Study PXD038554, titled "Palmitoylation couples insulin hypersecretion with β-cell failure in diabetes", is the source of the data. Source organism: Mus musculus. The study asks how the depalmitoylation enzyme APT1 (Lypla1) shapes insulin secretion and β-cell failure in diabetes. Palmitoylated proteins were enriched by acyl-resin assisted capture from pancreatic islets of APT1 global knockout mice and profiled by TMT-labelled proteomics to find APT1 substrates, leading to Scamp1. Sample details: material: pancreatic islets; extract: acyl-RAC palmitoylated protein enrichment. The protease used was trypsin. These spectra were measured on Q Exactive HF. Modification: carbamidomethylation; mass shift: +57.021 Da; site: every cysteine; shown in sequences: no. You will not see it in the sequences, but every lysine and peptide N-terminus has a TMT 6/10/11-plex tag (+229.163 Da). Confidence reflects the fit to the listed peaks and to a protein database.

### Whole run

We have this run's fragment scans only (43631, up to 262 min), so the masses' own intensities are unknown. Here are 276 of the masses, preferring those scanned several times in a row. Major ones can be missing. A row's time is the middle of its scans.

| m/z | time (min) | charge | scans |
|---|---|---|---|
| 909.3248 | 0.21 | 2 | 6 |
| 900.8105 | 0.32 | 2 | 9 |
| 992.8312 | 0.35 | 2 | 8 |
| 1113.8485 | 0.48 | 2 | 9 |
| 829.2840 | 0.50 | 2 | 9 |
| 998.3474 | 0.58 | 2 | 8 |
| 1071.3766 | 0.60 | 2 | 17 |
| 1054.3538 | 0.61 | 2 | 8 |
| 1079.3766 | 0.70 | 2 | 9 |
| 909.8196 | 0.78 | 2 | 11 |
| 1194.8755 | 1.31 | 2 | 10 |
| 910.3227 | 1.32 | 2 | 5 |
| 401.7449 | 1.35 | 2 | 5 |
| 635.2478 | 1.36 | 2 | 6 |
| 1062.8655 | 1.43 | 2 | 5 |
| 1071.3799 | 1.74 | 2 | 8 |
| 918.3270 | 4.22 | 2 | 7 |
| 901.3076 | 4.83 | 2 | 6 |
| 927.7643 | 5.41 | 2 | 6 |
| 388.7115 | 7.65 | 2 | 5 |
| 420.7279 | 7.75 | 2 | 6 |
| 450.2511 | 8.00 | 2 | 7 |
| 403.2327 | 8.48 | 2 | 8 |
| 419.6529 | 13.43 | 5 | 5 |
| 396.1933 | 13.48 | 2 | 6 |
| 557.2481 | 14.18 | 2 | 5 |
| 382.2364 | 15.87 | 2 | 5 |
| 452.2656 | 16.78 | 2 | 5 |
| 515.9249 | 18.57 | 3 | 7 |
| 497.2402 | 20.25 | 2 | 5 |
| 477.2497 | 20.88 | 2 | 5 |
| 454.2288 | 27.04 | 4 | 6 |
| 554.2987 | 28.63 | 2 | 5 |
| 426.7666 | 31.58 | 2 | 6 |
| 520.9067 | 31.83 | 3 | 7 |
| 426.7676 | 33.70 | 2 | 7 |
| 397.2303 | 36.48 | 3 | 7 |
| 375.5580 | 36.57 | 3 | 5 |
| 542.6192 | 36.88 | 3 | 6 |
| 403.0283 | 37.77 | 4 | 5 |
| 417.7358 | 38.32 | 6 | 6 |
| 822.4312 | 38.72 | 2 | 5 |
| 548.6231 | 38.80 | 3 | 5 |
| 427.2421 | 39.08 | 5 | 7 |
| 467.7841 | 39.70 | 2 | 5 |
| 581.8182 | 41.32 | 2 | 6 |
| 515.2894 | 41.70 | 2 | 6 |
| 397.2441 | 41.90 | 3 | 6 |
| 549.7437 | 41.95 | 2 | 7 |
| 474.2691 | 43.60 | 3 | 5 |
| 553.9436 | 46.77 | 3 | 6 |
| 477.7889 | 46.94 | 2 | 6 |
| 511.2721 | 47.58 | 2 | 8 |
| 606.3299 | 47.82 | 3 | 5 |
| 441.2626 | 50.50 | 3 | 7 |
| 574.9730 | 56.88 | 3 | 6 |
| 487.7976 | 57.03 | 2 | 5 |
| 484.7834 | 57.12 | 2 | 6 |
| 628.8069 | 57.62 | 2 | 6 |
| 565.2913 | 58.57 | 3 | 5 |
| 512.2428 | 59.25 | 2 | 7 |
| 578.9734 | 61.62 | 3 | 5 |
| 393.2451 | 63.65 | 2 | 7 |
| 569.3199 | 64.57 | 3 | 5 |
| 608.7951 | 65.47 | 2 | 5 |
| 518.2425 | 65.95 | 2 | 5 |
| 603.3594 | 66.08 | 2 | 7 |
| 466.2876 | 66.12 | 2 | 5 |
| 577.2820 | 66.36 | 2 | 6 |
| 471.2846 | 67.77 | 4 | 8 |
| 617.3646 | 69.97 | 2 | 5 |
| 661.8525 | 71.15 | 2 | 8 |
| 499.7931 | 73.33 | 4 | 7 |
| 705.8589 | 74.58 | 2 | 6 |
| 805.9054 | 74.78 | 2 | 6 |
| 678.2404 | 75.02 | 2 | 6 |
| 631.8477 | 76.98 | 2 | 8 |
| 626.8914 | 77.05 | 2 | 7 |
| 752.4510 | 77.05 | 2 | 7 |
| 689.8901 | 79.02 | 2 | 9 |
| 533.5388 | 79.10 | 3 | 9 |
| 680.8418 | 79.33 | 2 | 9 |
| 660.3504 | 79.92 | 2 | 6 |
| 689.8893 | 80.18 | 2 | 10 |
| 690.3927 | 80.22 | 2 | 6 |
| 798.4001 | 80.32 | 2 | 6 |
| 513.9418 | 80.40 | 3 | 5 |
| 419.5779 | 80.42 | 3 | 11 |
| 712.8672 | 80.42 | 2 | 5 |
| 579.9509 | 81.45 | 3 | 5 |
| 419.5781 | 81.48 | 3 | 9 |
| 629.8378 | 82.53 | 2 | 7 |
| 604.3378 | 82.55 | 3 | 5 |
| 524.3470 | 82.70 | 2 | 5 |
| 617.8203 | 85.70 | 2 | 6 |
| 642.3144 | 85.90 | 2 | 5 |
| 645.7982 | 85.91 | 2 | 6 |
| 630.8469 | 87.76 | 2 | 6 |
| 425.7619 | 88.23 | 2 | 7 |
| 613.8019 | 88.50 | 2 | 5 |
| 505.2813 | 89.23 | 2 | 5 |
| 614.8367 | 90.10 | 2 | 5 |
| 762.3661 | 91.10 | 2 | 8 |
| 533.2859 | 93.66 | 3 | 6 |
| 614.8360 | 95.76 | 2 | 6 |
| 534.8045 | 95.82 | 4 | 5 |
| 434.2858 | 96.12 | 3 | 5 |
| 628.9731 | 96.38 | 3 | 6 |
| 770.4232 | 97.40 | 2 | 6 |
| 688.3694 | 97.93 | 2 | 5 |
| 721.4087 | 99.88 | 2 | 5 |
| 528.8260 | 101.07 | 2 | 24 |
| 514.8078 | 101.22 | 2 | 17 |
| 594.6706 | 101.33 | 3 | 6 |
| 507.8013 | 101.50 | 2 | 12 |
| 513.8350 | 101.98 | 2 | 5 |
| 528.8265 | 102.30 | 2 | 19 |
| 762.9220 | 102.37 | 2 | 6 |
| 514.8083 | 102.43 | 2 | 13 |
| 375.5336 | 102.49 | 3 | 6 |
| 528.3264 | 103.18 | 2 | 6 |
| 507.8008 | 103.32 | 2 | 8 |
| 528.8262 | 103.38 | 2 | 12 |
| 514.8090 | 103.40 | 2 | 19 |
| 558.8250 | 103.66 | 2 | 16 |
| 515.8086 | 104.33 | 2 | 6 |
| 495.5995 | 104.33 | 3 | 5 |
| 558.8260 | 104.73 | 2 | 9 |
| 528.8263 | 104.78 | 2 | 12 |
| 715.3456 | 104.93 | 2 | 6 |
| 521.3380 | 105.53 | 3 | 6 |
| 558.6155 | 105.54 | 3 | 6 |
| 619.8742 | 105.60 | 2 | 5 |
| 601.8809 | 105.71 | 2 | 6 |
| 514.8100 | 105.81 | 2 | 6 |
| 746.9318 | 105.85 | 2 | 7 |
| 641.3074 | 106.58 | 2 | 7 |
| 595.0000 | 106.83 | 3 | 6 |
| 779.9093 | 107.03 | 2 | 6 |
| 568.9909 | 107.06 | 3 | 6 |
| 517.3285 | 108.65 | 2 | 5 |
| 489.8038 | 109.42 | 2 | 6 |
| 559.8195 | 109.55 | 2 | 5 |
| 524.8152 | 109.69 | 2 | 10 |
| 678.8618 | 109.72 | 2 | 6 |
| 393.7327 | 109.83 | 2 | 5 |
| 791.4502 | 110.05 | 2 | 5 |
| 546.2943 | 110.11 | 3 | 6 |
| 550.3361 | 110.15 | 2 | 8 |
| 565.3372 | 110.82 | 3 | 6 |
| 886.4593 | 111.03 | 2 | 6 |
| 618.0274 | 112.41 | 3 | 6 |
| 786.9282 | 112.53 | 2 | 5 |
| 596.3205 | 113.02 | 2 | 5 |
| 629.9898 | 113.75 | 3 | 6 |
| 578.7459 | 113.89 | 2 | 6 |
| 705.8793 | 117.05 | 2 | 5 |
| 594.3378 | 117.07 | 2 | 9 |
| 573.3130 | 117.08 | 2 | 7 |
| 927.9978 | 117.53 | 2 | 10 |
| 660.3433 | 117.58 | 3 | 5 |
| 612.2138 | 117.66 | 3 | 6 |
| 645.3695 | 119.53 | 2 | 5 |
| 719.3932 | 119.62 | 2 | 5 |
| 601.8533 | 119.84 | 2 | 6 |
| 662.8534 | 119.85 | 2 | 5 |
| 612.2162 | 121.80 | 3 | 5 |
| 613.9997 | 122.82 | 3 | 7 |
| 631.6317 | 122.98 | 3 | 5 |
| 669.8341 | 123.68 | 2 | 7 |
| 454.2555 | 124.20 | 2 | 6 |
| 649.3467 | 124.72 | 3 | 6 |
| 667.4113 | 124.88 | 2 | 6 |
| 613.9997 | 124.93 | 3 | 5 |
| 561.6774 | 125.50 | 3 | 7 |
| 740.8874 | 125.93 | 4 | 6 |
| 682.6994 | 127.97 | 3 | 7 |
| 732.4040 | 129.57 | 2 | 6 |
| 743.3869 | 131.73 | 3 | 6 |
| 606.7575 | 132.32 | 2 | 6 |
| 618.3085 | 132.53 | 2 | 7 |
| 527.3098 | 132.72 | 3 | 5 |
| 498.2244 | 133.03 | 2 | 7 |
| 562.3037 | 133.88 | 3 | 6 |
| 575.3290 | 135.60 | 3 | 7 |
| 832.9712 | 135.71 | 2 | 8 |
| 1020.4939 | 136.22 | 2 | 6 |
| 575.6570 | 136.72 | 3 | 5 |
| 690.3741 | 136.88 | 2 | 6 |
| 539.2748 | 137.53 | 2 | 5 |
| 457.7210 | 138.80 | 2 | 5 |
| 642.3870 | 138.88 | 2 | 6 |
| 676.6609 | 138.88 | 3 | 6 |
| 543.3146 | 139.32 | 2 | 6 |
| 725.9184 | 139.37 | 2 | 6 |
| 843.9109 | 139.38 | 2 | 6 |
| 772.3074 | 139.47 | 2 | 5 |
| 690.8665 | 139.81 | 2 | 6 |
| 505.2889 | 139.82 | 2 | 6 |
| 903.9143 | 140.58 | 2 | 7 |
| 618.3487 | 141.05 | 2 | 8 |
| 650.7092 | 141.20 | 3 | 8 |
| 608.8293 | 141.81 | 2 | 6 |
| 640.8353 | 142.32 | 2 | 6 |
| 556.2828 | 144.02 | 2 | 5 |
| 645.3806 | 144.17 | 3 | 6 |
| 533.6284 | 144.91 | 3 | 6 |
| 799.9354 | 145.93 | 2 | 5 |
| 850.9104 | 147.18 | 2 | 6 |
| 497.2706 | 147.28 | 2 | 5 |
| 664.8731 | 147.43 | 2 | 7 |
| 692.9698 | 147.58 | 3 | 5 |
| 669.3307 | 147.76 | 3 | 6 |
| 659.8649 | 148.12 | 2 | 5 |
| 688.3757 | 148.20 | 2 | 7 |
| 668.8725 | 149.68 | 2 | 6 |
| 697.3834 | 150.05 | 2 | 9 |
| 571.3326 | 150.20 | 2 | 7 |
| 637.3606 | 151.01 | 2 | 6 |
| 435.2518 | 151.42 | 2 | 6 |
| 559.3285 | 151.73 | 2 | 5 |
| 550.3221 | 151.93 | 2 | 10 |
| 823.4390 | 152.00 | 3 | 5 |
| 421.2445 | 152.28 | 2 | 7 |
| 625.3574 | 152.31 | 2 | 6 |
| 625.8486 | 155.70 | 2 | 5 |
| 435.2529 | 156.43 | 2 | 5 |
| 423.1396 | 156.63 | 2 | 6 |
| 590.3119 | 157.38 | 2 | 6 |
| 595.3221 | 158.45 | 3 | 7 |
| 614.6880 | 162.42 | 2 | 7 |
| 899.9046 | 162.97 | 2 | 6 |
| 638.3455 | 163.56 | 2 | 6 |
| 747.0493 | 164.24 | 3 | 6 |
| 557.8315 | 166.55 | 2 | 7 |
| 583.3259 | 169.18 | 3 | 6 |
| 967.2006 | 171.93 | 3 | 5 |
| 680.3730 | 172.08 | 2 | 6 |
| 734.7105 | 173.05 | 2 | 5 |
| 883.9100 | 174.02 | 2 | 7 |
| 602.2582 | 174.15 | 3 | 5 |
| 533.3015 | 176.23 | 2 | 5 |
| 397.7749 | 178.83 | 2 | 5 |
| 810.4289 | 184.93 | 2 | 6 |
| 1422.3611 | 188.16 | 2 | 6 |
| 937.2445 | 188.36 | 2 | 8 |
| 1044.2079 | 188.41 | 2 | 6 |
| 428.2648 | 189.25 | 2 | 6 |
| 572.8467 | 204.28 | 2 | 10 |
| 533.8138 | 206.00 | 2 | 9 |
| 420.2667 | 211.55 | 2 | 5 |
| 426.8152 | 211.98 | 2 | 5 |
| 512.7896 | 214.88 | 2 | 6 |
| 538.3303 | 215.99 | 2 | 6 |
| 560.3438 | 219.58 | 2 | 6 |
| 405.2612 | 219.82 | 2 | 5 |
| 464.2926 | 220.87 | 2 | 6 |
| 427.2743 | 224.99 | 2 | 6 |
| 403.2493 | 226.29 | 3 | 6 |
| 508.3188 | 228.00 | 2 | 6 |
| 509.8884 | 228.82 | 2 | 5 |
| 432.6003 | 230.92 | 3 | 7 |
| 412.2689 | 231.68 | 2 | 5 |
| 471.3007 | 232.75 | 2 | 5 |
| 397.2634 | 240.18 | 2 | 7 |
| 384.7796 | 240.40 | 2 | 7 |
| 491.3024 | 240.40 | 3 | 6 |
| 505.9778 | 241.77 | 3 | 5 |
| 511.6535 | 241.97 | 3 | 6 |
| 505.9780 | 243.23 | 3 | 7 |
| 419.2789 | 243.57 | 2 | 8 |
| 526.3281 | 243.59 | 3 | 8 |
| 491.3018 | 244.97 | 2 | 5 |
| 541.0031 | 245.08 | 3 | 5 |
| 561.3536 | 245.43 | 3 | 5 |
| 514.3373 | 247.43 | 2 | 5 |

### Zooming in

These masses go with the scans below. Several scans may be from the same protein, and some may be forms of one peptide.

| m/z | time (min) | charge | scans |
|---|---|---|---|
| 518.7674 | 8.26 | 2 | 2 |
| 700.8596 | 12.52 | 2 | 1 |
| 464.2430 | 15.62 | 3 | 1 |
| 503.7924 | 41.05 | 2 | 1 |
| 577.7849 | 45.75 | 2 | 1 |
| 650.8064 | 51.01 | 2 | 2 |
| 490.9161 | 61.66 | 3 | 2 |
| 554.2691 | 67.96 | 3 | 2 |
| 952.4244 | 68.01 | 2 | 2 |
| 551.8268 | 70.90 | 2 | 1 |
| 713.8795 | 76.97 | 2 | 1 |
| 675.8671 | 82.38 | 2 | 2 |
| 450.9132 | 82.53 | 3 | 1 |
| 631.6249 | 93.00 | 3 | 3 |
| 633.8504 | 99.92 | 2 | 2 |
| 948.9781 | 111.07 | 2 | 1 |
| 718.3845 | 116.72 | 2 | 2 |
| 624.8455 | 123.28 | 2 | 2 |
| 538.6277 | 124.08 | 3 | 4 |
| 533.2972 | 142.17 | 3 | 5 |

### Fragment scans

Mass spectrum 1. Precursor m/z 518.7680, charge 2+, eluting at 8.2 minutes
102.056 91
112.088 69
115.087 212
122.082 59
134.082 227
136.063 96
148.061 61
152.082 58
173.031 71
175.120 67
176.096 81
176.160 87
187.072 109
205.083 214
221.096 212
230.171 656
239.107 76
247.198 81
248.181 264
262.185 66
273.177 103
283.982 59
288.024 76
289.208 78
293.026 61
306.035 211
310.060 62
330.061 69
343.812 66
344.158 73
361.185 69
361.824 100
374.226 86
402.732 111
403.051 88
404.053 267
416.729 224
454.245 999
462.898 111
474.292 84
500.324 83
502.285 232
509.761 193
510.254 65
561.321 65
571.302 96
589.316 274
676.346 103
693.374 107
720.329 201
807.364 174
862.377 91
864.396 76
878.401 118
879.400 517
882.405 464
Likeliest peptide: SGQSSRGE
Certainty: 0.99
What each peak is:
102.056 91 imm E
112.088 69 imm R-NH3
115.087 212 n/a
122.082 59 n/a
134.082 227 n/a
136.063 96 n/a
148.061 61 y1
152.082 58 n/a
173.031 71 n/a
175.120 67 n/a
176.096 81 n/a
176.160 87 n/a
187.072 109 y2-H2O
205.083 214 y2
221.096 212 n/a
230.171 656 intact tag
239.107 76 n/a
247.198 81 n/a
248.181 264 n/a
262.185 66 n/a
273.177 103 n/a
283.982 59 n/a
288.024 76 n/a
289.208 78 a1
293.026 61 n/a
306.035 211 n/a
310.060 62 n/a
330.061 69 n/a
343.812 66 n/a
344.158 73 y3-NH3
361.185 69 y3
361.824 100 n/a
374.226 86 b2
402.732 111 n/a
403.051 88 n/a
404.053 267 n/a
416.729 224 b6^2
454.245 999 n/a
462.898 111 n/a
474.292 84 a3
500.324 83 n/a
502.285 232 b3
509.761 193 parent-H2O^2
510.254 65 parent-NH3^2
561.321 65 a4
571.302 96 b4-H2O
589.316 274 b4
676.346 103 b5
693.374 107 n/a
720.329 201 y7
807.364 174 n/a
862.377 91 n/a
864.396 76 n/a
878.401 118 n/a
879.400 517 n/a
882.405 464 n/a

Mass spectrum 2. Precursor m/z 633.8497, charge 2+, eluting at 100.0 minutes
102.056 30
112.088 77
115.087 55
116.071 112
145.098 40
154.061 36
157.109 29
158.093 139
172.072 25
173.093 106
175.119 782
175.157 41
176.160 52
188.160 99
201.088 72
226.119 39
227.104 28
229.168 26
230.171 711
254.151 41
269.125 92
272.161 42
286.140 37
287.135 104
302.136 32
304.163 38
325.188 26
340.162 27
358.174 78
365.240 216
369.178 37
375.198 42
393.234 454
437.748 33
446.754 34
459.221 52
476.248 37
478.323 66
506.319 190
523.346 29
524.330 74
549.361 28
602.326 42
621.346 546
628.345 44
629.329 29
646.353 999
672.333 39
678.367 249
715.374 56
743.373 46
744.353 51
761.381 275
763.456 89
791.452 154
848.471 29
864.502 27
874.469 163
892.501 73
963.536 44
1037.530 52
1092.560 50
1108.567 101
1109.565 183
Likeliest peptide: YLDGLTAER
Certainty: 0.99
What each peak is:
102.056 30 imm E
112.088 77 imm R-NH3
115.087 55 n/a
116.071 112 n/a
145.098 40 internal TA-CO
154.061 36 n/a
157.109 29 y1-H2O
158.093 139 y1-NH3
172.072 25 n/a
173.093 106 internal TA
175.119 782 y1
175.157 41 n/a
176.160 52 n/a
188.160 99 n/a
201.088 72 internal AE
226.119 39 n/a
227.104 28 n/a
229.168 26 n/a
230.171 711 intact tag
254.151 41 internal GLT-H2O
269.125 92 n/a
272.161 42 internal GLT
286.140 37 internal LDG
287.135 104 y2-NH3
302.136 32 internal TAE
304.163 38 y2
325.188 26 n/a
340.162 27 n/a
358.174 78 y3-NH3
365.240 216 a1
369.178 37 n/a
375.198 42 y3
393.234 454 b1
437.748 33 n/a
446.754 34 n/a
459.221 52 y4-NH3
476.248 37 y4
478.323 66 a2
506.319 190 b2
523.346 29 n/a
524.330 74 n/a
549.361 28 n/a
602.326 42 n/a
621.346 546 b3
628.345 44 y6-H2O
629.329 29 y6-NH3
646.353 999 y6
672.333 39 n/a
678.367 249 b4
715.374 56 n/a
743.373 46 y7-H2O
744.353 51 y7-NH3
761.381 275 y7
763.456 89 a5
791.452 154 b5
848.471 29 n/a
864.502 27 a6
874.469 163 y8
892.501 73 b6
963.536 44 b7
1037.530 52 n/a
1092.560 50 n/a
1108.567 101 n/a
1109.565 183 n/a

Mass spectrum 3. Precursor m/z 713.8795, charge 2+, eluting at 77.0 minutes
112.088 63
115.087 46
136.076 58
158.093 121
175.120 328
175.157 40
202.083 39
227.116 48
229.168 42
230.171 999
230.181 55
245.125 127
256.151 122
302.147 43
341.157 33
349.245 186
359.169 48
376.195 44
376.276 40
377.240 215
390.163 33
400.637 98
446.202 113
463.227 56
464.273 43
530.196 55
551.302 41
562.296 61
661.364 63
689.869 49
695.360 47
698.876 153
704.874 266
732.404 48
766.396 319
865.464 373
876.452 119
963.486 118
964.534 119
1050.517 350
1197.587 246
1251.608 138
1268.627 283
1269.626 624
Likeliest peptide: FSSGSAVVSGGSR
Certainty: 0.99
What each peak is:
112.088 63 imm R-NH3
115.087 46 n/a
136.076 58 n/a
158.093 121 y1-NH3
175.120 328 y1
175.157 40 n/a
202.083 39 internal SGG
227.116 48 n/a
229.168 42 n/a
230.171 999 intact tag
230.181 55 n/a
245.125 127 y2-NH3
256.151 122 n/a
302.147 43 y3-NH3
341.157 33 n/a
349.245 186 a1
359.169 48 y4-NH3
376.195 44 y4
376.276 40 n/a
377.240 215 b1
390.163 33 n/a
400.637 98 n/a
446.202 113 y5-NH3
463.227 56 y5
464.273 43 b2
530.196 55 n/a
551.302 41 b3
562.296 61 y6
661.364 63 y7
689.869 49 n/a
695.360 47 b5
698.876 153 n/a
704.874 266 parent-H2O^2
732.404 48 y8
766.396 319 b6
865.464 373 b7
876.452 119 y10
963.486 118 y11
964.534 119 b8
1050.517 350 y12
1197.587 246 n/a
1251.608 138 n/a
1268.627 283 n/a
1269.626 624 n/a

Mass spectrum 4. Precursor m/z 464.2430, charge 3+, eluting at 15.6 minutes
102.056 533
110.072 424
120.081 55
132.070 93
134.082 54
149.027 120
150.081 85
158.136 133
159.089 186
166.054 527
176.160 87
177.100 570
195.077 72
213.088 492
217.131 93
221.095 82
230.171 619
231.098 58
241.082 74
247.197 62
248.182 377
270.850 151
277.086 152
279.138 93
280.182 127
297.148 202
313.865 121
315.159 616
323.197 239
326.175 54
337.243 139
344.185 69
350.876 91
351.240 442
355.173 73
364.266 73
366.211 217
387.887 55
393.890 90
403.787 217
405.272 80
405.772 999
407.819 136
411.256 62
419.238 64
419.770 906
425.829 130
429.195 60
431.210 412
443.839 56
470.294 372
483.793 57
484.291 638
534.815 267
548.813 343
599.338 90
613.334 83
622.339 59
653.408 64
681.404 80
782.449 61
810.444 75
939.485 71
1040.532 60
Likeliest peptide: KNHEEEM(ox)
Certainty: 0.98
What each peak is:
102.056 533 imm E
110.072 424 imm H
120.081 55 n/a
132.070 93 n/a
134.082 54 n/a
149.027 120 n/a
150.081 85 n/a
158.136 133 n/a
159.089 186 n/a
166.054 527 y1
176.160 87 n/a
177.100 570 n/a
195.077 72 n/a
213.088 492 n/a
217.131 93 n/a
221.095 82 n/a
230.171 619 intact tag
231.098 58 y2-CH4SO
241.082 74 n/a
247.197 62 n/a
248.182 377 n/a
270.850 151 n/a
277.086 152 y2-H2O
279.138 93 n/a
280.182 127 n/a
297.148 202 n/a
313.865 121 n/a
315.159 616 n/a
323.197 239 n/a
326.175 54 n/a
337.243 139 n/a
344.185 69 n/a
350.876 91 n/a
351.240 442 b2^2
355.173 73 n/a
364.266 73 n/a
366.211 217 n/a
387.887 55 n/a
393.890 90 n/a
403.787 217 n/a
405.272 80 n/a
405.772 999 n/a
407.819 136 n/a
411.256 62 b3-NH3^2
419.238 64 n/a
419.770 906 b3^2
425.829 130 n/a
429.195 60 n/a
431.210 412 n/a
443.839 56 n/a
470.294 372 n/a
483.793 57 n/a
484.291 638 b4^2
534.815 267 n/a
548.813 343 b5^2
599.338 90 n/a
613.334 83 b6^2
622.339 59 n/a
653.408 64 n/a
681.404 80 n/a
782.449 61 n/a
810.444 75 n/a
939.485 71 n/a
1040.532 60 n/a

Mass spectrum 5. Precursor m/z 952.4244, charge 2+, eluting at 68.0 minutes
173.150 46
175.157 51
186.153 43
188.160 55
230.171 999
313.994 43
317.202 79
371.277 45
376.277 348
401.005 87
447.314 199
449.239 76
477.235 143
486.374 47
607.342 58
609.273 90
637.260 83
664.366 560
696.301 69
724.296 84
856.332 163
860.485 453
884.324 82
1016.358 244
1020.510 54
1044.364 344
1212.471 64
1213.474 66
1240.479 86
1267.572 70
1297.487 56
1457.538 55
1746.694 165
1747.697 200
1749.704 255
Likeliest peptide: SCCSCCPVGCAK
Certainty: 0.99
Protein: Metallothionein-2 (Mt2, P02798)
What each peak is:
173.150 46 n/a
175.157 51 n/a
186.153 43 n/a
188.160 55 n/a
230.171 999 intact tag
313.994 43 n/a
317.202 79 b1
371.277 45 n/a
376.277 348 y1
401.005 87 n/a
447.314 199 y2
449.239 76 a2
477.235 143 b2
486.374 47 n/a
607.342 58 y3
609.273 90 a3
637.260 83 b3
664.366 560 y4
696.301 69 a4
724.296 84 b4
856.332 163 a5
860.485 453 y6
884.324 82 b5
1016.358 244 a6
1020.510 54 y7
1044.364 344 b6
1212.471 64 n/a
1213.474 66 n/a
1240.479 86 b8
1267.572 70 y9
1297.487 56 b9
1457.538 55 b10
1746.694 165 n/a
1747.697 200 n/a
1749.704 255 n/a

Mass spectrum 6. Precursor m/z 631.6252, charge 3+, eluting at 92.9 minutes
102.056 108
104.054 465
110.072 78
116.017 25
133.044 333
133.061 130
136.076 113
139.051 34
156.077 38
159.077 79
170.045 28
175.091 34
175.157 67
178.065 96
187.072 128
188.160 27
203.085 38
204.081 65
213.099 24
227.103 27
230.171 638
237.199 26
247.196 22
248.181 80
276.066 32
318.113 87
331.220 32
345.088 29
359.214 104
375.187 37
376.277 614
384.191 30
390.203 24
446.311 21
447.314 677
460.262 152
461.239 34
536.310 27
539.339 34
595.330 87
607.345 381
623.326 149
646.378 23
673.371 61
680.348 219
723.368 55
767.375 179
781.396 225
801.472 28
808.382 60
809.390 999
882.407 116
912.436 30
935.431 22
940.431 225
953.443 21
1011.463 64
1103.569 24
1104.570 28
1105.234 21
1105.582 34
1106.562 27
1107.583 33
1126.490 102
Likeliest peptide: ETYGEMADCCAK
Certainty: 0.99
What each peak is:
102.056 108 imm E
104.054 465 imm M
110.072 78 n/a
116.017 25 n/a
133.044 333 imm C(cam)
133.061 130 n/a
136.076 113 imm Y
139.051 34 n/a
156.077 38 n/a
159.077 79 internal GE-CO
170.045 28 n/a
175.091 34 internal MA-CO
175.157 67 n/a
178.065 96 n/a
187.072 128 internal GE
188.160 27 n/a
203.085 38 internal MA
204.081 65 n/a
213.099 24 n/a
227.103 27 n/a
230.171 638 intact tag
237.199 26 n/a
247.196 22 n/a
248.181 80 n/a
276.066 32 internal DC
318.113 87 internal GEM
331.220 32 a1
345.088 29 n/a
359.214 104 b1
375.187 37 n/a
376.277 614 y1
384.191 30 y4^2
390.203 24 n/a
446.311 21 n/a
447.314 677 y2
460.262 152 b2
461.239 34 n/a
536.310 27 n/a
539.339 34 n/a
595.330 87 a3
607.345 381 y3
623.326 149 b3
646.378 23 n/a
673.371 61 n/a
680.348 219 b4
723.368 55 n/a
767.375 179 y4
781.396 225 a5
801.472 28 n/a
808.382 60 n/a
809.390 999 b5
882.407 116 y5
912.436 30 a6
935.431 22 y6-H2O
940.431 225 b6
953.443 21 y6
1011.463 64 b7
1103.569 24 n/a
1104.570 28 n/a
1105.234 21 n/a
1105.582 34 n/a
1106.562 27 n/a
1107.583 33 n/a
1126.490 102 b8

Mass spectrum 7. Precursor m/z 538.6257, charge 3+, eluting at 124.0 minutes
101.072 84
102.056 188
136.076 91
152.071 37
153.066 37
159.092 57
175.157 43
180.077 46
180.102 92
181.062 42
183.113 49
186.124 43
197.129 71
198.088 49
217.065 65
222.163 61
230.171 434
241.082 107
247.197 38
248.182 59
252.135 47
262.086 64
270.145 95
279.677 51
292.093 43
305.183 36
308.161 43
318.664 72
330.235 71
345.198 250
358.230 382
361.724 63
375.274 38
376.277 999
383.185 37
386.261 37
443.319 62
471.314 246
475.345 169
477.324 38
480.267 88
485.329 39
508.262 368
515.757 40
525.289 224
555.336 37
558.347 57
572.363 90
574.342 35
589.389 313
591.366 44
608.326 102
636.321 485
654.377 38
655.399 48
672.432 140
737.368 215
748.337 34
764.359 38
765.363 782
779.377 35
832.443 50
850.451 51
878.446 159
Likeliest peptide: DYQELM(ox)NVK
Certainty: 0.99
What each peak is:
101.072 84 imm Q
102.056 188 imm E
136.076 91 imm Y
152.071 37 n/a
153.066 37 n/a
159.092 57 n/a
175.157 43 n/a
180.077 46 n/a
180.102 92 n/a
181.062 42 n/a
183.113 49 n/a
186.124 43 n/a
197.129 71 n/a
198.088 49 n/a
217.065 65 n/a
222.163 61 n/a
230.171 434 intact tag
241.082 107 n/a
247.197 38 n/a
248.182 59 n/a
252.135 47 n/a
262.086 64 internal M(ox)N
270.145 95 n/a
279.677 51 n/a
292.093 43 n/a
305.183 36 n/a
308.161 43 n/a
318.664 72 n/a
330.235 71 n/a
345.198 250 b1
358.230 382 n/a
361.724 63 n/a
375.274 38 n/a
376.277 999 y1
383.185 37 n/a
386.261 37 n/a
443.319 62 n/a
471.314 246 n/a
475.345 169 y2
477.324 38 n/a
480.267 88 a2
485.329 39 n/a
508.262 368 b2
515.757 40 n/a
525.289 224 n/a
555.336 37 n/a
558.347 57 n/a
572.363 90 y3-NH3
574.342 35 n/a
589.389 313 y3
591.366 44 n/a
608.326 102 a3
636.321 485 b3
654.377 38 n/a
655.399 48 n/a
672.432 140 n/a
737.368 215 a4
748.337 34 b4-NH3
764.359 38 n/a
765.363 782 b4
779.377 35 n/a
832.443 50 n/a
850.451 51 a5
878.446 159 b5

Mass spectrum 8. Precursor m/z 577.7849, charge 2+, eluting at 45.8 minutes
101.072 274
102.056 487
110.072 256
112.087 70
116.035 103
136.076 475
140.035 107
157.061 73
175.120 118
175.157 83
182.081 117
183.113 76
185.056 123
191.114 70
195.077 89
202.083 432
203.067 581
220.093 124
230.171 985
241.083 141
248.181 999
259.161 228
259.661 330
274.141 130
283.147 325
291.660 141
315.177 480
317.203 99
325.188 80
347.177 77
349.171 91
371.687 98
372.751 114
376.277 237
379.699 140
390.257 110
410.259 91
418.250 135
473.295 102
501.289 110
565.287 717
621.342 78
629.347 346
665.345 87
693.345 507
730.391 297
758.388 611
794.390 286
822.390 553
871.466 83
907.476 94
Likeliest peptide: STM(ox)QELNS
Certainty: 0.99
What each peak is:
101.072 274 imm Q
102.056 487 imm E
110.072 256 n/a
112.087 70 n/a
116.035 103 n/a
136.076 475 n/a
140.035 107 n/a
157.061 73 n/a
175.120 118 n/a
175.157 83 n/a
182.081 117 n/a
183.113 76 n/a
185.056 123 n/a
191.114 70 n/a
195.077 89 n/a
202.083 432 y2-H2O
203.067 581 y2-NH3
220.093 124 y2
230.171 985 intact tag
241.083 141 n/a
248.181 999 n/a
259.161 228 n/a
259.661 330 n/a
274.141 130 n/a
283.147 325 n/a
291.660 141 n/a
315.177 480 n/a
317.203 99 b1
325.188 80 n/a
347.177 77 n/a
349.171 91 n/a
371.687 98 n/a
372.751 114 n/a
376.277 237 n/a
379.699 140 n/a
390.257 110 a2
410.259 91 n/a
418.250 135 b2
473.295 102 n/a
501.289 110 b3-CH4SO
565.287 717 b3
621.342 78 n/a
629.347 346 b4-CH4SO
665.345 87 n/a
693.345 507 b4
730.391 297 n/a
758.388 611 b5-CH4SO
794.390 286 a5
822.390 553 b5
871.466 83 n/a
907.476 94 n/a

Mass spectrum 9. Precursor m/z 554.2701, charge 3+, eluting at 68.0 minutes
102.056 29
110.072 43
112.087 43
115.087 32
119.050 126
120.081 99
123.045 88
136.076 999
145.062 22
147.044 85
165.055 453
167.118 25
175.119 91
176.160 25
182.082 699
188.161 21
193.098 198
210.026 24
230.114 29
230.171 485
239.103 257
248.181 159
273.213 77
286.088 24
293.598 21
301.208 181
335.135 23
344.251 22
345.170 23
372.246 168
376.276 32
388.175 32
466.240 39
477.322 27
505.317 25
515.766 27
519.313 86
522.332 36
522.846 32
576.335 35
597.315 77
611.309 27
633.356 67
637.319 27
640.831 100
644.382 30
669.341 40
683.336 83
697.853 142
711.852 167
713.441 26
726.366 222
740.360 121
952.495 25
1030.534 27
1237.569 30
Likeliest peptide: AAFGGSGGRGSSSGGGY
Certainty: 0.99
What each peak is:
102.056 29 n/a
110.072 43 n/a
112.087 43 imm R-NH3
115.087 32 n/a
119.050 126 n/a
120.081 99 imm F
123.045 88 n/a
136.076 999 imm Y
145.062 22 internal GS
147.044 85 n/a
165.055 453 n/a
167.118 25 n/a
175.119 91 n/a
176.160 25 n/a
182.082 699 y1
188.161 21 n/a
193.098 198 n/a
210.026 24 n/a
230.114 29 n/a
230.171 485 intact tag
239.103 257 y2
248.181 159 n/a
273.213 77 a1
286.088 24 n/a
293.598 21 n/a
301.208 181 b1
335.135 23 y4-H2O
344.251 22 a2
345.170 23 n/a
372.246 168 b2
376.276 32 n/a
388.175 32 n/a
466.240 39 n/a
477.322 27 n/a
505.317 25 n/a
515.766 27 b10-NH3^2
519.313 86 b3
522.332 36 n/a
522.846 32 n/a
576.335 35 b4
597.315 77 n/a
611.309 27 b12^2
633.356 67 b5
637.319 27 n/a
640.831 100 n/a
644.382 30 n/a
669.341 40 n/a
683.336 83 b14^2
697.853 142 n/a
711.852 167 b15^2
713.441 26 n/a
726.366 222 n/a
740.360 121 b16^2
952.495 25 n/a
1030.534 27 b10-NH3
1237.569 30 n/a

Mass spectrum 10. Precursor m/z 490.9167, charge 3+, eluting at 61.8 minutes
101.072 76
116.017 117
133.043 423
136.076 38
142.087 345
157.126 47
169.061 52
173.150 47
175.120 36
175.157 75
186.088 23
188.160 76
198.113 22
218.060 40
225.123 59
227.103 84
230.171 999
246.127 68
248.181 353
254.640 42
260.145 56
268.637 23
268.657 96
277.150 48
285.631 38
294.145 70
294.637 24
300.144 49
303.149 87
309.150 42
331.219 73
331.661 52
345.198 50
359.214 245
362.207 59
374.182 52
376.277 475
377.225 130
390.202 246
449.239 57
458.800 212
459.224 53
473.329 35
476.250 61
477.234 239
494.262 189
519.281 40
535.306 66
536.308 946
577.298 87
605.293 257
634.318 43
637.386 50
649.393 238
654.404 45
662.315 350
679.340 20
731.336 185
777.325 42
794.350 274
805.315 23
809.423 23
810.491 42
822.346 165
Likeliest peptide: CSQGCICK
Certainty: 0.99
Protein: Metallothionein-2 (Mt2, P02798)
What each peak is:
101.072 76 imm Q
116.017 117 n/a
133.043 423 imm C(cam)
136.076 38 n/a
142.087 345 n/a
157.126 47 n/a
169.061 52 n/a
173.150 47 n/a
175.120 36 n/a
175.157 75 n/a
186.088 23 n/a
188.160 76 n/a
198.113 22 n/a
218.060 40 n/a
225.123 59 n/a
227.103 84 n/a
230.171 999 intact tag
246.127 68 n/a
248.181 353 n/a
254.640 42 n/a
260.145 56 y2-NH3^2
268.637 23 n/a
268.657 96 y2^2
277.150 48 n/a
285.631 38 n/a
294.145 70 n/a
294.637 24 n/a
300.144 49 n/a
303.149 87 n/a
309.150 42 n/a
331.219 73 n/a
331.661 52 n/a
345.198 50 n/a
359.214 245 n/a
362.207 59 a1
374.182 52 n/a
376.277 475 y1
377.225 130 n/a
390.202 246 b1
449.239 57 a2
458.800 212 n/a
459.224 53 b2-H2O
473.329 35 n/a
476.250 61 n/a
477.234 239 b2
494.262 189 n/a
519.281 40 y2-NH3
535.306 66 n/a
536.308 946 y2
577.298 87 a3
605.293 257 b3
634.318 43 a4
637.386 50 n/a
649.393 238 y3
654.404 45 n/a
662.315 350 b4
679.340 20 n/a
731.336 185 n/a
777.325 42 n/a
794.350 274 a5
805.315 23 b5-NH3
809.423 23 y4
810.491 42 n/a
822.346 165 b5

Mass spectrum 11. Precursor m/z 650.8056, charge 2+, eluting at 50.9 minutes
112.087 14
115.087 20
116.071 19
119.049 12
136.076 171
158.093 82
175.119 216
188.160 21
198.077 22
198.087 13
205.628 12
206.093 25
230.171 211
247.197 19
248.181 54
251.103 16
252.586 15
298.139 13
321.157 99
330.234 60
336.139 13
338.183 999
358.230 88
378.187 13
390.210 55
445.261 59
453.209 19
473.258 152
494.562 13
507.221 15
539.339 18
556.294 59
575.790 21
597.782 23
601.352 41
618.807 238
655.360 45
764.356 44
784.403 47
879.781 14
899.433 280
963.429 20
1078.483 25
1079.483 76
Likeliest peptide: QDM(ox)VEDYR
Certainty: 0.99
What each peak is:
112.087 14 imm R-NH3
115.087 20 n/a
116.071 19 n/a
119.049 12 n/a
136.076 171 imm Y
158.093 82 y1-NH3
175.119 216 y1
188.160 21 n/a
198.077 22 n/a
198.087 13 n/a
205.628 12 n/a
206.093 25 n/a
230.171 211 intact tag
247.197 19 n/a
248.181 54 n/a
251.103 16 n/a
252.586 15 n/a
298.139 13 n/a
321.157 99 y2-NH3
330.234 60 a1
336.139 13 n/a
338.183 999 y2
358.230 88 b1
378.187 13 n/a
390.210 55 n/a
445.261 59 a2
453.209 19 y3
473.258 152 b2
494.562 13 n/a
507.221 15 n/a
539.339 18 n/a
556.294 59 b3-CH4SO
575.790 21 n/a
597.782 23 n/a
601.352 41 n/a
618.807 238 parent-CH4SO^2
655.360 45 b4-CH4SO
764.356 44 y6-CH4SO
784.403 47 b5-CH4SO
879.781 14 n/a
899.433 280 b6-CH4SO
963.429 20 b6
1078.483 25 n/a
1079.483 76 n/a

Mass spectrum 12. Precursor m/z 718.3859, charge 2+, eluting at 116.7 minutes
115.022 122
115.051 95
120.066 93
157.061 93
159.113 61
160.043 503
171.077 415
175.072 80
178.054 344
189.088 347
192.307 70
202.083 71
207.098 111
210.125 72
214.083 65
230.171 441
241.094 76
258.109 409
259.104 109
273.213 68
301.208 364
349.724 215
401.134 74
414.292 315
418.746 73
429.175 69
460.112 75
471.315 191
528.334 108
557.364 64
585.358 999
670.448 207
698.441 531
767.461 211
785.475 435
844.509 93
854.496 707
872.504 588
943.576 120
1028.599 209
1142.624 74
Likeliest peptide: AIGGGLSSVGGGSST
Certainty: 0.99
What each peak is:
115.022 122 n/a
115.051 95 internal GG
120.066 93 y1
157.061 93 internal SS-H2O
159.113 61 n/a
160.043 503 n/a
171.077 415 n/a
175.072 80 internal SS
178.054 344 n/a
189.088 347 y2-H2O
192.307 70 n/a
202.083 71 internal GGS
207.098 111 y2
210.125 72 n/a
214.083 65 n/a
230.171 441 intact tag
241.094 76 n/a
258.109 409 n/a
259.104 109 internal GGGS
273.213 68 a1
301.208 364 b1
349.724 215 n/a
401.134 74 n/a
414.292 315 b2
418.746 73 n/a
429.175 69 n/a
460.112 75 n/a
471.315 191 b3
528.334 108 b4
557.364 64 a5
585.358 999 b5
670.448 207 a6
698.441 531 b6
767.461 211 b7-H2O
785.475 435 b7
844.509 93 a8
854.496 707 b8-H2O
872.504 588 b8
943.576 120 n/a
1028.599 209 b10
1142.624 74 n/a

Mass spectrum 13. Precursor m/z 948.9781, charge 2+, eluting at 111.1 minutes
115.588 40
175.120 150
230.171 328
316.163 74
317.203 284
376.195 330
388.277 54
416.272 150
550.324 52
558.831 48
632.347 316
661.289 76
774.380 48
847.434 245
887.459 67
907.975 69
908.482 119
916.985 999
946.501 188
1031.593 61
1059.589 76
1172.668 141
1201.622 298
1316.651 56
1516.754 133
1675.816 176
Likeliest peptide: SVTDTNVILSM(ox)DNSR
Certainty: 0.99
What each peak is:
115.588 40 n/a
175.120 150 y1
230.171 328 intact tag
316.163 74 n/a
317.203 284 b1
376.195 330 y3
388.277 54 a2
416.272 150 b2
550.324 52 n/a
558.831 48 n/a
632.347 316 b4
661.289 76 y6-CH4SO
774.380 48 y7-CH4SO
847.434 245 b6
887.459 67 y8-CH4SO
907.975 69 n/a
908.482 119 n/a
916.985 999 parent-CH4SO^2
946.501 188 b7
1031.593 61 a8
1059.589 76 b8
1172.668 141 b9
1201.622 298 y11-CH4SO
1316.651 56 y12-CH4SO
1516.754 133 y14-CH4SO
1675.816 176 n/a

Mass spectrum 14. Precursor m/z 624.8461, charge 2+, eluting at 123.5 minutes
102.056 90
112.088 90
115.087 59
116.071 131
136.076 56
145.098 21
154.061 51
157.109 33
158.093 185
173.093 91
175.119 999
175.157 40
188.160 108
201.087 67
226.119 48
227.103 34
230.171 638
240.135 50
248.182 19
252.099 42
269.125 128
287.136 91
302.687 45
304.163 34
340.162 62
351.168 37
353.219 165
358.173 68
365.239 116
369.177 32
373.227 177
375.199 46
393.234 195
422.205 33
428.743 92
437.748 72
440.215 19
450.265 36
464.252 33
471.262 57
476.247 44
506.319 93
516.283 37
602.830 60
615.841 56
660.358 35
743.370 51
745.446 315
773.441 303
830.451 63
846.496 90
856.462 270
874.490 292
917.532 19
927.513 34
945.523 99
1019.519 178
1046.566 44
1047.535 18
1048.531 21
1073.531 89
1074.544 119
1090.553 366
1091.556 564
Compared with scan 2, the neutral mass is about 18.01 Da lighter. Recurring here: that scan's b1, b2, y1, y2, y3 and y4. Moved by the same mass: that scan's b4 to 660.358, b5 to 773.441, b6 to 874.490, b7 to 945.523, y7 to 743.370.
Likeliest peptide: YLD(-h2o)GLTAER
Certainty: 0.85
What each peak is:
102.056 90 imm E
112.088 90 imm R-NH3
115.087 59 n/a
116.071 131 n/a
136.076 56 imm Y
145.098 21 internal TA-CO
154.061 51 n/a
157.109 33 y1-H2O
158.093 185 y1-NH3
173.093 91 internal TA
175.119 999 y1
175.157 40 n/a
188.160 108 n/a
201.087 67 internal AE
226.119 48 n/a
227.103 34 n/a
230.171 638 intact tag
240.135 50 n/a
248.182 19 n/a
252.099 42 n/a
269.125 128 n/a
287.136 91 y2-NH3
302.687 45 n/a
304.163 34 y2
340.162 62 n/a
351.168 37 n/a
353.219 165 n/a
358.173 68 y3-NH3
365.239 116 a1
369.177 32 internal D(-h2o)GLT
373.227 177 n/a
375.199 46 y3
393.234 195 b1
422.205 33 n/a
428.743 92 n/a
437.748 72 n/a
440.215 19 n/a
450.265 36 n/a
464.252 33 n/a
471.262 57 n/a
476.247 44 y4
506.319 93 b2
516.283 37 n/a
602.830 60 n/a
615.841 56 parent-H2O^2
660.358 35 b4
743.370 51 y7
745.446 315 a5
773.441 303 b5
830.451 63 n/a
846.496 90 a6
856.462 270 y8
874.490 292 b6
917.532 19 a7
927.513 34 b7-H2O
945.523 99 b7
1019.519 178 n/a
1046.566 44 n/a
1047.535 18 n/a
1048.531 21 n/a
1073.531 89 n/a
1074.544 119 n/a
1090.553 366 n/a
1091.556 564 n/a

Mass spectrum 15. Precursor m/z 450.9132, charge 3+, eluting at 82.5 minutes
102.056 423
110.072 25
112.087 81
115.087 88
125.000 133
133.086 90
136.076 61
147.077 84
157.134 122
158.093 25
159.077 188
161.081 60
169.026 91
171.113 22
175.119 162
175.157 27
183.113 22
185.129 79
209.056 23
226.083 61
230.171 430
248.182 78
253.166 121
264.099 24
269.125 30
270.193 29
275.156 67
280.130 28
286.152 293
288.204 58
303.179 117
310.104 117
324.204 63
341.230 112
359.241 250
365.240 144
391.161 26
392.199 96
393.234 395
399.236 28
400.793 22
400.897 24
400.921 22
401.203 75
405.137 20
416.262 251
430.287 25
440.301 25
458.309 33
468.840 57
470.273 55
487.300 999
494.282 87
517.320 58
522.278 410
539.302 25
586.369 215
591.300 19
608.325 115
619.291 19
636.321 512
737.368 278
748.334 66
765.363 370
Likeliest peptide: YENEVALRQ
Certainty: 0.99
What each peak is:
102.056 423 imm E
110.072 25 n/a
112.087 81 imm R-NH3
115.087 88 n/a
125.000 133 n/a
133.086 90 n/a
136.076 61 imm Y
147.077 84 y1
157.134 122 internal AL-CO
158.093 25 n/a
159.077 188 n/a
161.081 60 n/a
169.026 91 n/a
171.113 22 internal VA
175.119 162 n/a
175.157 27 n/a
183.113 22 n/a
185.129 79 internal AL
209.056 23 n/a
226.083 61 n/a
230.171 430 intact tag
248.182 78 n/a
253.166 121 n/a
264.099 24 n/a
269.125 30 n/a
270.193 29 internal LR
275.156 67 n/a
280.130 28 n/a
286.152 293 y2-NH3
288.204 58 n/a
303.179 117 y2
310.104 117 n/a
324.204 63 n/a
341.230 112 internal ALR
359.241 250 n/a
365.240 144 a1
391.161 26 n/a
392.199 96 n/a
393.234 395 b1
399.236 28 y3-NH3
400.793 22 n/a
400.897 24 n/a
400.921 22 n/a
401.203 75 n/a
405.137 20 n/a
416.262 251 y3
430.287 25 n/a
440.301 25 internal VALR
458.309 33 n/a
468.840 57 n/a
470.273 55 y4-NH3
487.300 999 y4
494.282 87 a2
517.320 58 n/a
522.278 410 b2
539.302 25 n/a
586.369 215 y5
591.300 19 n/a
608.325 115 a3
619.291 19 b3-NH3
636.321 512 b3
737.368 278 a4
748.334 66 b4-NH3
765.363 370 b4

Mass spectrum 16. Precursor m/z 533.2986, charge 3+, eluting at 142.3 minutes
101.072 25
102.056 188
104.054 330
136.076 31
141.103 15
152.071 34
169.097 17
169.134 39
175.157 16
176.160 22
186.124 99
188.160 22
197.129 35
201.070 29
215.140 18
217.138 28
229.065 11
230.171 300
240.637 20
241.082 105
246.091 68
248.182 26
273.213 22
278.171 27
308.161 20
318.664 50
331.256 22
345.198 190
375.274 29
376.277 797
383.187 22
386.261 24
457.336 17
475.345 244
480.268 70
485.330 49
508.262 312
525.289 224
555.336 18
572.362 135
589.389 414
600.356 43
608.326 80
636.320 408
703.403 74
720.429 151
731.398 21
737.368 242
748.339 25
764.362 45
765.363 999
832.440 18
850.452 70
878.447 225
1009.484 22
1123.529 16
Against scan 7, this peptide measures about 15.98 Da lighter. Shared peaks include scan 7's b1, b2, b3, b4, b5, y1, y2 and y3.
Likeliest peptide: DYQELMNVK
Certainty: 0.99
What each peak is:
101.072 25 imm Q
102.056 188 imm E
104.054 330 imm M
136.076 31 imm Y
141.103 15 n/a
152.071 34 n/a
169.097 17 n/a
169.134 39 n/a
175.157 16 n/a
176.160 22 n/a
186.124 99 n/a
188.160 22 n/a
197.129 35 n/a
201.070 29 n/a
215.140 18 n/a
217.138 28 n/a
229.065 11 n/a
230.171 300 intact tag
240.637 20 n/a
241.082 105 n/a
246.091 68 internal MN
248.182 26 n/a
273.213 22 n/a
278.171 27 n/a
308.161 20 n/a
318.664 50 n/a
331.256 22 n/a
345.198 190 b1
375.274 29 n/a
376.277 797 y1
383.187 22 n/a
386.261 24 n/a
457.336 17 y2-H2O
475.345 244 y2
480.268 70 a2
485.330 49 n/a
508.262 312 b2
525.289 224 n/a
555.336 18 n/a
572.362 135 y3-NH3
589.389 414 y3
600.356 43 n/a
608.326 80 a3
636.320 408 b3
703.403 74 y4-NH3
720.429 151 y4
731.398 21 n/a
737.368 242 a4
748.339 25 b4-NH3
764.362 45 n/a
765.363 999 b4
832.440 18 n/a
850.452 70 a5
878.447 225 b5
1009.484 22 b6
1123.529 16 b7

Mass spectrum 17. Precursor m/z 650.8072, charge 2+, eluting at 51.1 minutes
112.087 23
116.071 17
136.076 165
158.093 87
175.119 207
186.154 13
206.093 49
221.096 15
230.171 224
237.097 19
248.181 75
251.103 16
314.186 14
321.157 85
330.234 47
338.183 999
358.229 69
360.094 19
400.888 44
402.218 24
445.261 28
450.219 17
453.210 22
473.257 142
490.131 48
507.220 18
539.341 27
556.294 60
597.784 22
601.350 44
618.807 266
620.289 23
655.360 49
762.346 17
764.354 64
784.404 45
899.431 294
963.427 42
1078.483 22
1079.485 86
Same precursor as scan 11 and at about the same time. Shared peaks include that scan's b1, b2, b6, y1, y2 and y3.
Likeliest peptide: QDM(ox)VEDYR
Certainty: 0.99
What each peak is:
112.087 23 imm R-NH3
116.071 17 n/a
136.076 165 imm Y
158.093 87 y1-NH3
175.119 207 y1
186.154 13 n/a
206.093 49 n/a
221.096 15 n/a
230.171 224 intact tag
237.097 19 n/a
248.181 75 n/a
251.103 16 n/a
314.186 14 n/a
321.157 85 y2-NH3
330.234 47 a1
338.183 999 y2
358.229 69 b1
360.094 19 n/a
400.888 44 n/a
402.218 24 n/a
445.261 28 a2
450.219 17 n/a
453.210 22 y3
473.257 142 b2
490.131 48 n/a
507.220 18 n/a
539.341 27 n/a
556.294 60 b3-CH4SO
597.784 22 n/a
601.350 44 n/a
618.807 266 parent-CH4SO^2
620.289 23 b3
655.360 49 b4-CH4SO
762.346 17 n/a
764.354 64 y6-CH4SO
784.404 45 b5-CH4SO
899.431 294 b6-CH4SO
963.427 42 b6
1078.483 22 n/a
1079.485 86 n/a

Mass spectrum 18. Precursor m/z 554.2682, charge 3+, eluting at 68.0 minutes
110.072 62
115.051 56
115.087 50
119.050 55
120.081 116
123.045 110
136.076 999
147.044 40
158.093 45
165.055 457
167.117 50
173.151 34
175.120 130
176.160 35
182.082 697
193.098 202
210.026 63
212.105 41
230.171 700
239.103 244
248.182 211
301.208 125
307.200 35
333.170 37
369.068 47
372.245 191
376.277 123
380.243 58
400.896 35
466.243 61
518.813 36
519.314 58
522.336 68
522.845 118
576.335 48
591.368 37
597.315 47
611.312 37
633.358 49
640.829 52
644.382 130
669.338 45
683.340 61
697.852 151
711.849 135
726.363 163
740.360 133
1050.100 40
Same precursor as scan 9 and at about the same time. Recurring here: scan 9's b4, b5, b12^2, b14^2, b15^2, b16^2, y1 and y2.
Likeliest peptide: AAFGGSGGRGSSSGGGY
Certainty: 0.99
What each peak is:
110.072 62 n/a
115.051 56 internal GG
115.087 50 n/a
119.050 55 n/a
120.081 116 imm F
123.045 110 n/a
136.076 999 imm Y
147.044 40 n/a
158.093 45 n/a
165.055 457 n/a
167.117 50 n/a
173.151 34 n/a
175.120 130 n/a
176.160 35 n/a
182.082 697 y1
193.098 202 n/a
210.026 63 n/a
212.105 41 n/a
230.171 700 intact tag
239.103 244 y2
248.182 211 n/a
301.208 125 b1
307.200 35 n/a
333.170 37 n/a
369.068 47 n/a
372.245 191 b2
376.277 123 n/a
380.243 58 n/a
400.896 35 n/a
466.243 61 n/a
518.813 36 n/a
519.314 58 b3
522.336 68 n/a
522.845 118 n/a
576.335 48 b4
591.368 37 n/a
597.315 47 n/a
611.312 37 b12^2
633.358 49 b5
640.829 52 n/a
644.382 130 n/a
669.338 45 n/a
683.340 61 b14^2
697.852 151 n/a
711.849 135 b15^2
726.363 163 n/a
740.360 133 b16^2
1050.100 40 n/a

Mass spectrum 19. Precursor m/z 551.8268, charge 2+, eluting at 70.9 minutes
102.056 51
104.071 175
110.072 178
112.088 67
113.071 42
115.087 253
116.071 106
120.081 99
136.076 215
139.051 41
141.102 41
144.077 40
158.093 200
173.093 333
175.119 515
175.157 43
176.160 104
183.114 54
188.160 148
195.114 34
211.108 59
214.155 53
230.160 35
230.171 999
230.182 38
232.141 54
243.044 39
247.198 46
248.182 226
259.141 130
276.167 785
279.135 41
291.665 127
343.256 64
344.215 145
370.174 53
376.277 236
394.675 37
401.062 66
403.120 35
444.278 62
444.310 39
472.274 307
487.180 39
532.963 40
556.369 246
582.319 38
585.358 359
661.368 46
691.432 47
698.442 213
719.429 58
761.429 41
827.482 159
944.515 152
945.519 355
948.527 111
Likeliest peptide: NQLLETR
Certainty: 0.98
What each peak is:
102.056 51 imm E
104.071 175 n/a
110.072 178 n/a
112.088 67 imm R-NH3
113.071 42 n/a
115.087 253 n/a
116.071 106 n/a
120.081 99 n/a
136.076 215 n/a
139.051 41 n/a
141.102 41 n/a
144.077 40 n/a
158.093 200 y1-NH3
173.093 333 n/a
175.119 515 y1
175.157 43 n/a
176.160 104 n/a
183.114 54 n/a
188.160 148 n/a
195.114 34 n/a
211.108 59 n/a
214.155 53 n/a
230.160 35 n/a
230.171 999 intact tag
230.182 38 n/a
232.141 54 n/a
243.044 39 n/a
247.198 46 n/a
248.182 226 n/a
259.141 130 y2-NH3
276.167 785 y2
279.135 41 n/a
291.665 127 n/a
343.256 64 n/a
344.215 145 b1
370.174 53 n/a
376.277 236 n/a
394.675 37 n/a
401.062 66 n/a
403.120 35 n/a
444.278 62 a2
444.310 39 n/a
472.274 307 b2
487.180 39 n/a
532.963 40 n/a
556.369 246 n/a
582.319 38 n/a
585.358 359 b3
661.368 46 n/a
691.432 47 n/a
698.442 213 b4
719.429 58 n/a
761.429 41 n/a
827.482 159 b5
944.515 152 n/a
945.519 355 n/a
948.527 111 n/a

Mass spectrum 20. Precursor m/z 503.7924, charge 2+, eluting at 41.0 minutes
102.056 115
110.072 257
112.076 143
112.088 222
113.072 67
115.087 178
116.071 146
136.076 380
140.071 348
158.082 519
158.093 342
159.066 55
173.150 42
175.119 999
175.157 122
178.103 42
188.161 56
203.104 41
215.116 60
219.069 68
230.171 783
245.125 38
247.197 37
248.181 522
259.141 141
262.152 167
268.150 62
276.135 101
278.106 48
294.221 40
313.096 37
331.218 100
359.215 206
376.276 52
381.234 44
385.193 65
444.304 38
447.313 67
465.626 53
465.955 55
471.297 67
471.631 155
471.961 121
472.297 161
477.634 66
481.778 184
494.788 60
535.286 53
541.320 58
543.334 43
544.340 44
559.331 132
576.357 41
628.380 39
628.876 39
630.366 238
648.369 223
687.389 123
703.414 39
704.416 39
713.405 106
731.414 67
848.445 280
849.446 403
Likeliest peptide: ELSATTR
Certainty: 0.80
Protein: Solute carrier family 35 member F6 (Slc35f6, Q8VE96), if the peptide is right
What each peak is:
102.056 115 imm E
110.072 257 n/a
112.076 143 n/a
112.088 222 imm R-NH3
113.072 67 n/a
115.087 178 n/a
116.071 146 n/a
136.076 380 n/a
140.071 348 n/a
158.082 519 n/a
158.093 342 y1-NH3
159.066 55 n/a
173.150 42 n/a
175.119 999 y1
175.157 122 n/a
178.103 42 n/a
188.161 56 n/a
203.104 41 n/a
215.116 60 n/a
219.069 68 n/a
230.171 783 intact tag
245.125 38 n/a
247.197 37 n/a
248.181 522 n/a
259.141 141 y2-NH3
262.152 167 n/a
268.150 62 y5^2
276.135 101 n/a
278.106 48 n/a
294.221 40 n/a
313.096 37 n/a
331.218 100 a1
359.215 206 b1
376.276 52 n/a
381.234 44 n/a
385.193 65 n/a
444.304 38 a2
447.313 67 n/a
465.626 53 n/a
465.955 55 n/a
471.297 67 n/a
471.631 155 n/a
471.961 121 n/a
472.297 161 b2
477.634 66 n/a
481.778 184 n/a
494.788 60 parent-H2O^2
535.286 53 y5
541.320 58 b3-H2O
543.334 43 n/a
544.340 44 n/a
559.331 132 b3
576.357 41 n/a
628.380 39 n/a
628.876 39 n/a
630.366 238 b4
648.369 223 y6
687.389 123 n/a
703.414 39 n/a
704.416 39 n/a
713.405 106 b5-H2O
731.414 67 b5
848.445 280 n/a
849.446 403 n/a

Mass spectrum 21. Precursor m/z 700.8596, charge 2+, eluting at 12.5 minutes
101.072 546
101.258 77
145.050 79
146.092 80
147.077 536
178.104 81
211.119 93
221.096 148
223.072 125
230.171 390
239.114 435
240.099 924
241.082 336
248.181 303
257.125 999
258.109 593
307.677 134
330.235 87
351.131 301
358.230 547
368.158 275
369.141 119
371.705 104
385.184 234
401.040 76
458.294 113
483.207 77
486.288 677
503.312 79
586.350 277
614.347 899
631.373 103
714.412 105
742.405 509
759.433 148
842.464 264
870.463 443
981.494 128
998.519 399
Likeliest peptide: QQQQQQQQQ
Certainty: 0.99
Protein: Non-POU domain-containing octamer-binding protein (Nono, Q99K48) (or a close relative)
What each peak is:
101.072 546 imm Q
101.258 77 n/a
145.050 79 n/a
146.092 80 n/a
147.077 536 y1
178.104 81 n/a
211.119 93 n/a
221.096 148 n/a
223.072 125 n/a
230.171 390 intact tag
239.114 435 n/a
240.099 924 n/a
241.082 336 n/a
248.181 303 n/a
257.125 999 y2-H2O
258.109 593 y2-NH3
307.677 134 n/a
330.235 87 a1
351.131 301 n/a
358.230 547 b1
368.158 275 n/a
369.141 119 n/a
371.705 104 n/a
385.184 234 y3-H2O
401.040 76 n/a
458.294 113 a2
483.207 77 n/a
486.288 677 b2
503.312 79 n/a
586.350 277 a3
614.347 899 b3
631.373 103 n/a
714.412 105 a4
742.405 509 b4
759.433 148 n/a
842.464 264 a5
870.463 443 b5
981.494 128 b6-NH3
998.519 399 b6

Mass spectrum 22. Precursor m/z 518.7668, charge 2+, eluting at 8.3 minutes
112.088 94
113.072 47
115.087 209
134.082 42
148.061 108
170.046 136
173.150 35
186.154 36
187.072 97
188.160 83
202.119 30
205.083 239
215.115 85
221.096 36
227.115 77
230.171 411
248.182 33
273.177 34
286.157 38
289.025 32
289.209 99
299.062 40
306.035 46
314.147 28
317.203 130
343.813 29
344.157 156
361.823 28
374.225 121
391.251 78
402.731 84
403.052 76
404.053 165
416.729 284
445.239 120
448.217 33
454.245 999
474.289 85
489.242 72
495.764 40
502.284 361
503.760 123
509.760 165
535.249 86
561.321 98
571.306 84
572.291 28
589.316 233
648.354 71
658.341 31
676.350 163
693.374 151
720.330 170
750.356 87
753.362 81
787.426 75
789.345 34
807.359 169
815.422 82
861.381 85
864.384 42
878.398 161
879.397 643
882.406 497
The same precursor as scan 1 and at about the same time. Recurring here: scan 1's b2, b3, b4, b5, b6^2, y1, y2 and y7.
Likeliest peptide: SGQSSRGE
Certainty: 0.99
What each peak is:
112.088 94 imm R-NH3
113.072 47 n/a
115.087 209 n/a
134.082 42 n/a
148.061 108 y1
170.046 136 n/a
173.150 35 n/a
186.154 36 n/a
187.072 97 y2-H2O
188.160 83 n/a
202.119 30 n/a
205.083 239 y2
215.115 85 n/a
221.096 36 n/a
227.115 77 n/a
230.171 411 intact tag
248.182 33 n/a
273.177 34 n/a
286.157 38 n/a
289.025 32 n/a
289.209 99 a1
299.062 40 n/a
306.035 46 n/a
314.147 28 n/a
317.203 130 b1
343.813 29 n/a
344.157 156 y3-NH3
361.823 28 n/a
374.225 121 b2
391.251 78 n/a
402.731 84 n/a
403.052 76 n/a
404.053 165 n/a
416.729 284 b6^2
445.239 120 b7^2
448.217 33 y4
454.245 999 n/a
474.289 85 a3
489.242 72 n/a
495.764 40 n/a
502.284 361 b3
503.760 123 n/a
509.760 165 parent-H2O^2
535.249 86 y5
561.321 98 a4
571.306 84 b4-H2O
572.291 28 b4-NH3
589.316 233 b4
648.354 71 a5
658.341 31 b5-H2O
676.350 163 b5
693.374 151 n/a
720.330 170 y7
750.356 87 n/a
753.362 81 n/a
787.426 75 n/a
789.345 34 n/a
807.359 169 n/a
815.422 82 b6-NH3
861.381 85 n/a
864.384 42 n/a
878.398 161 n/a
879.397 643 n/a
882.406 497 n/a

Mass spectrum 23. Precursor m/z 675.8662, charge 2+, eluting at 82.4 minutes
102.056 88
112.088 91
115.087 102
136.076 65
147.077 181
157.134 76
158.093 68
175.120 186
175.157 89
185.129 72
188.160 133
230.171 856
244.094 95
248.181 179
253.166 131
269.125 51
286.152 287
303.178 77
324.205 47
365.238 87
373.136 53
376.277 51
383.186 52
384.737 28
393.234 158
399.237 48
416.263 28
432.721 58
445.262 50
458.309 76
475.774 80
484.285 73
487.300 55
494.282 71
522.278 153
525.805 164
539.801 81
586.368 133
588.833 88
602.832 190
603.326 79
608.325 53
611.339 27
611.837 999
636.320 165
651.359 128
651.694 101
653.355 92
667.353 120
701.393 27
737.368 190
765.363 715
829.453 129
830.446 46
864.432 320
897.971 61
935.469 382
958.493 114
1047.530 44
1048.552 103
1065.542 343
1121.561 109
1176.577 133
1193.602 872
The same neutral mass as scan 15, at another charge and at about the same time. Shared peaks include scan 15's b2, b3, b4, y1, y2, y3, y4 and y5.
Likeliest peptide: YENEVALRQ
Certainty: 0.99
What each peak is:
102.056 88 imm E
112.088 91 imm R-NH3
115.087 102 n/a
136.076 65 imm Y
147.077 181 y1
157.134 76 n/a
158.093 68 n/a
175.120 186 n/a
175.157 89 n/a
185.129 72 n/a
188.160 133 n/a
230.171 856 intact tag
244.094 95 n/a
248.181 179 n/a
253.166 131 n/a
269.125 51 n/a
286.152 287 y2-NH3
303.178 77 y2
324.205 47 n/a
365.238 87 a1
373.136 53 internal ENE
376.277 51 n/a
383.186 52 n/a
384.737 28 n/a
393.234 158 b1
399.237 48 y3-NH3
416.263 28 y3
432.721 58 n/a
445.262 50 n/a
458.309 76 n/a
475.774 80 n/a
484.285 73 n/a
487.300 55 y4
494.282 71 a2
522.278 153 b2
525.805 164 n/a
539.801 81 n/a
586.368 133 y5
588.833 88 n/a
602.832 190 b8^2
603.326 79 n/a
608.325 53 a3
611.339 27 n/a
611.837 999 n/a
636.320 165 b3
651.359 128 n/a
651.694 101 n/a
653.355 92 n/a
667.353 120 parent-NH3^2
701.393 27 n/a
737.368 190 a4
765.363 715 b4
829.453 129 y7
830.446 46 n/a
864.432 320 b5
897.971 61 n/a
935.469 382 b6
958.493 114 y8
1047.530 44 n/a
1048.552 103 b7
1065.542 343 n/a
1121.561 109 n/a
1176.577 133 n/a
1193.602 872 n/a

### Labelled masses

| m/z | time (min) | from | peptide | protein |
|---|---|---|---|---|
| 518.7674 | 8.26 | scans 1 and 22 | SGQSSRGE | - |
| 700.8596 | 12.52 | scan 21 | QQQQQQQQQ | Nono (or a close relative) |
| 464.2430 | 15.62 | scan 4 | KNHEEEM(ox) | - |
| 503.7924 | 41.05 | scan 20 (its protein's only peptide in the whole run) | ELSATTR (uncertain) | Slc35f6, if the peptide is right (rests on one peptide) |
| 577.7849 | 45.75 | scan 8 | STM(ox)QELNS | - |
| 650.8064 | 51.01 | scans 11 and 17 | QDM(ox)VEDYR | - |
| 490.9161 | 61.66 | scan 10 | CSQGCICK | Mt2 |
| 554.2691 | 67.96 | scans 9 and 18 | AAFGGSGGRGSSSGGGY | - |
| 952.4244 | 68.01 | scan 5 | SCCSCCPVGCAK | Mt2 |
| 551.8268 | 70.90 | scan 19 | NQLLETR | - |
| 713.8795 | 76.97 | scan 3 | FSSGSAVVSGGSR | - |
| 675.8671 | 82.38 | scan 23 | YENEVALRQ | - |
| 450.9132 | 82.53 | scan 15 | YENEVALRQ | - |
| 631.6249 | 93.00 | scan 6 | ETYGEMADCCAK | - |
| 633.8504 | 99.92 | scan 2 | YLDGLTAER | - |
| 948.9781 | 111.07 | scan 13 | SVTDTNVILSM(ox)DNSR | - |
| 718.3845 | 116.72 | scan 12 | AIGGGLSSVGGGSST | - |
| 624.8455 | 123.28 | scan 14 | YLD(-h2o)GLTAER | - |
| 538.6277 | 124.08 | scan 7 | DYQELM(ox)NVK | - |
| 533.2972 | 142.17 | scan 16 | DYQELMNVK | - |

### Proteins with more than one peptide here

- Scans 5 and 10: 2 peptides of Metallothionein-2 (Mt2, P02798). These scans cover residues 32-51 of its 61 residues.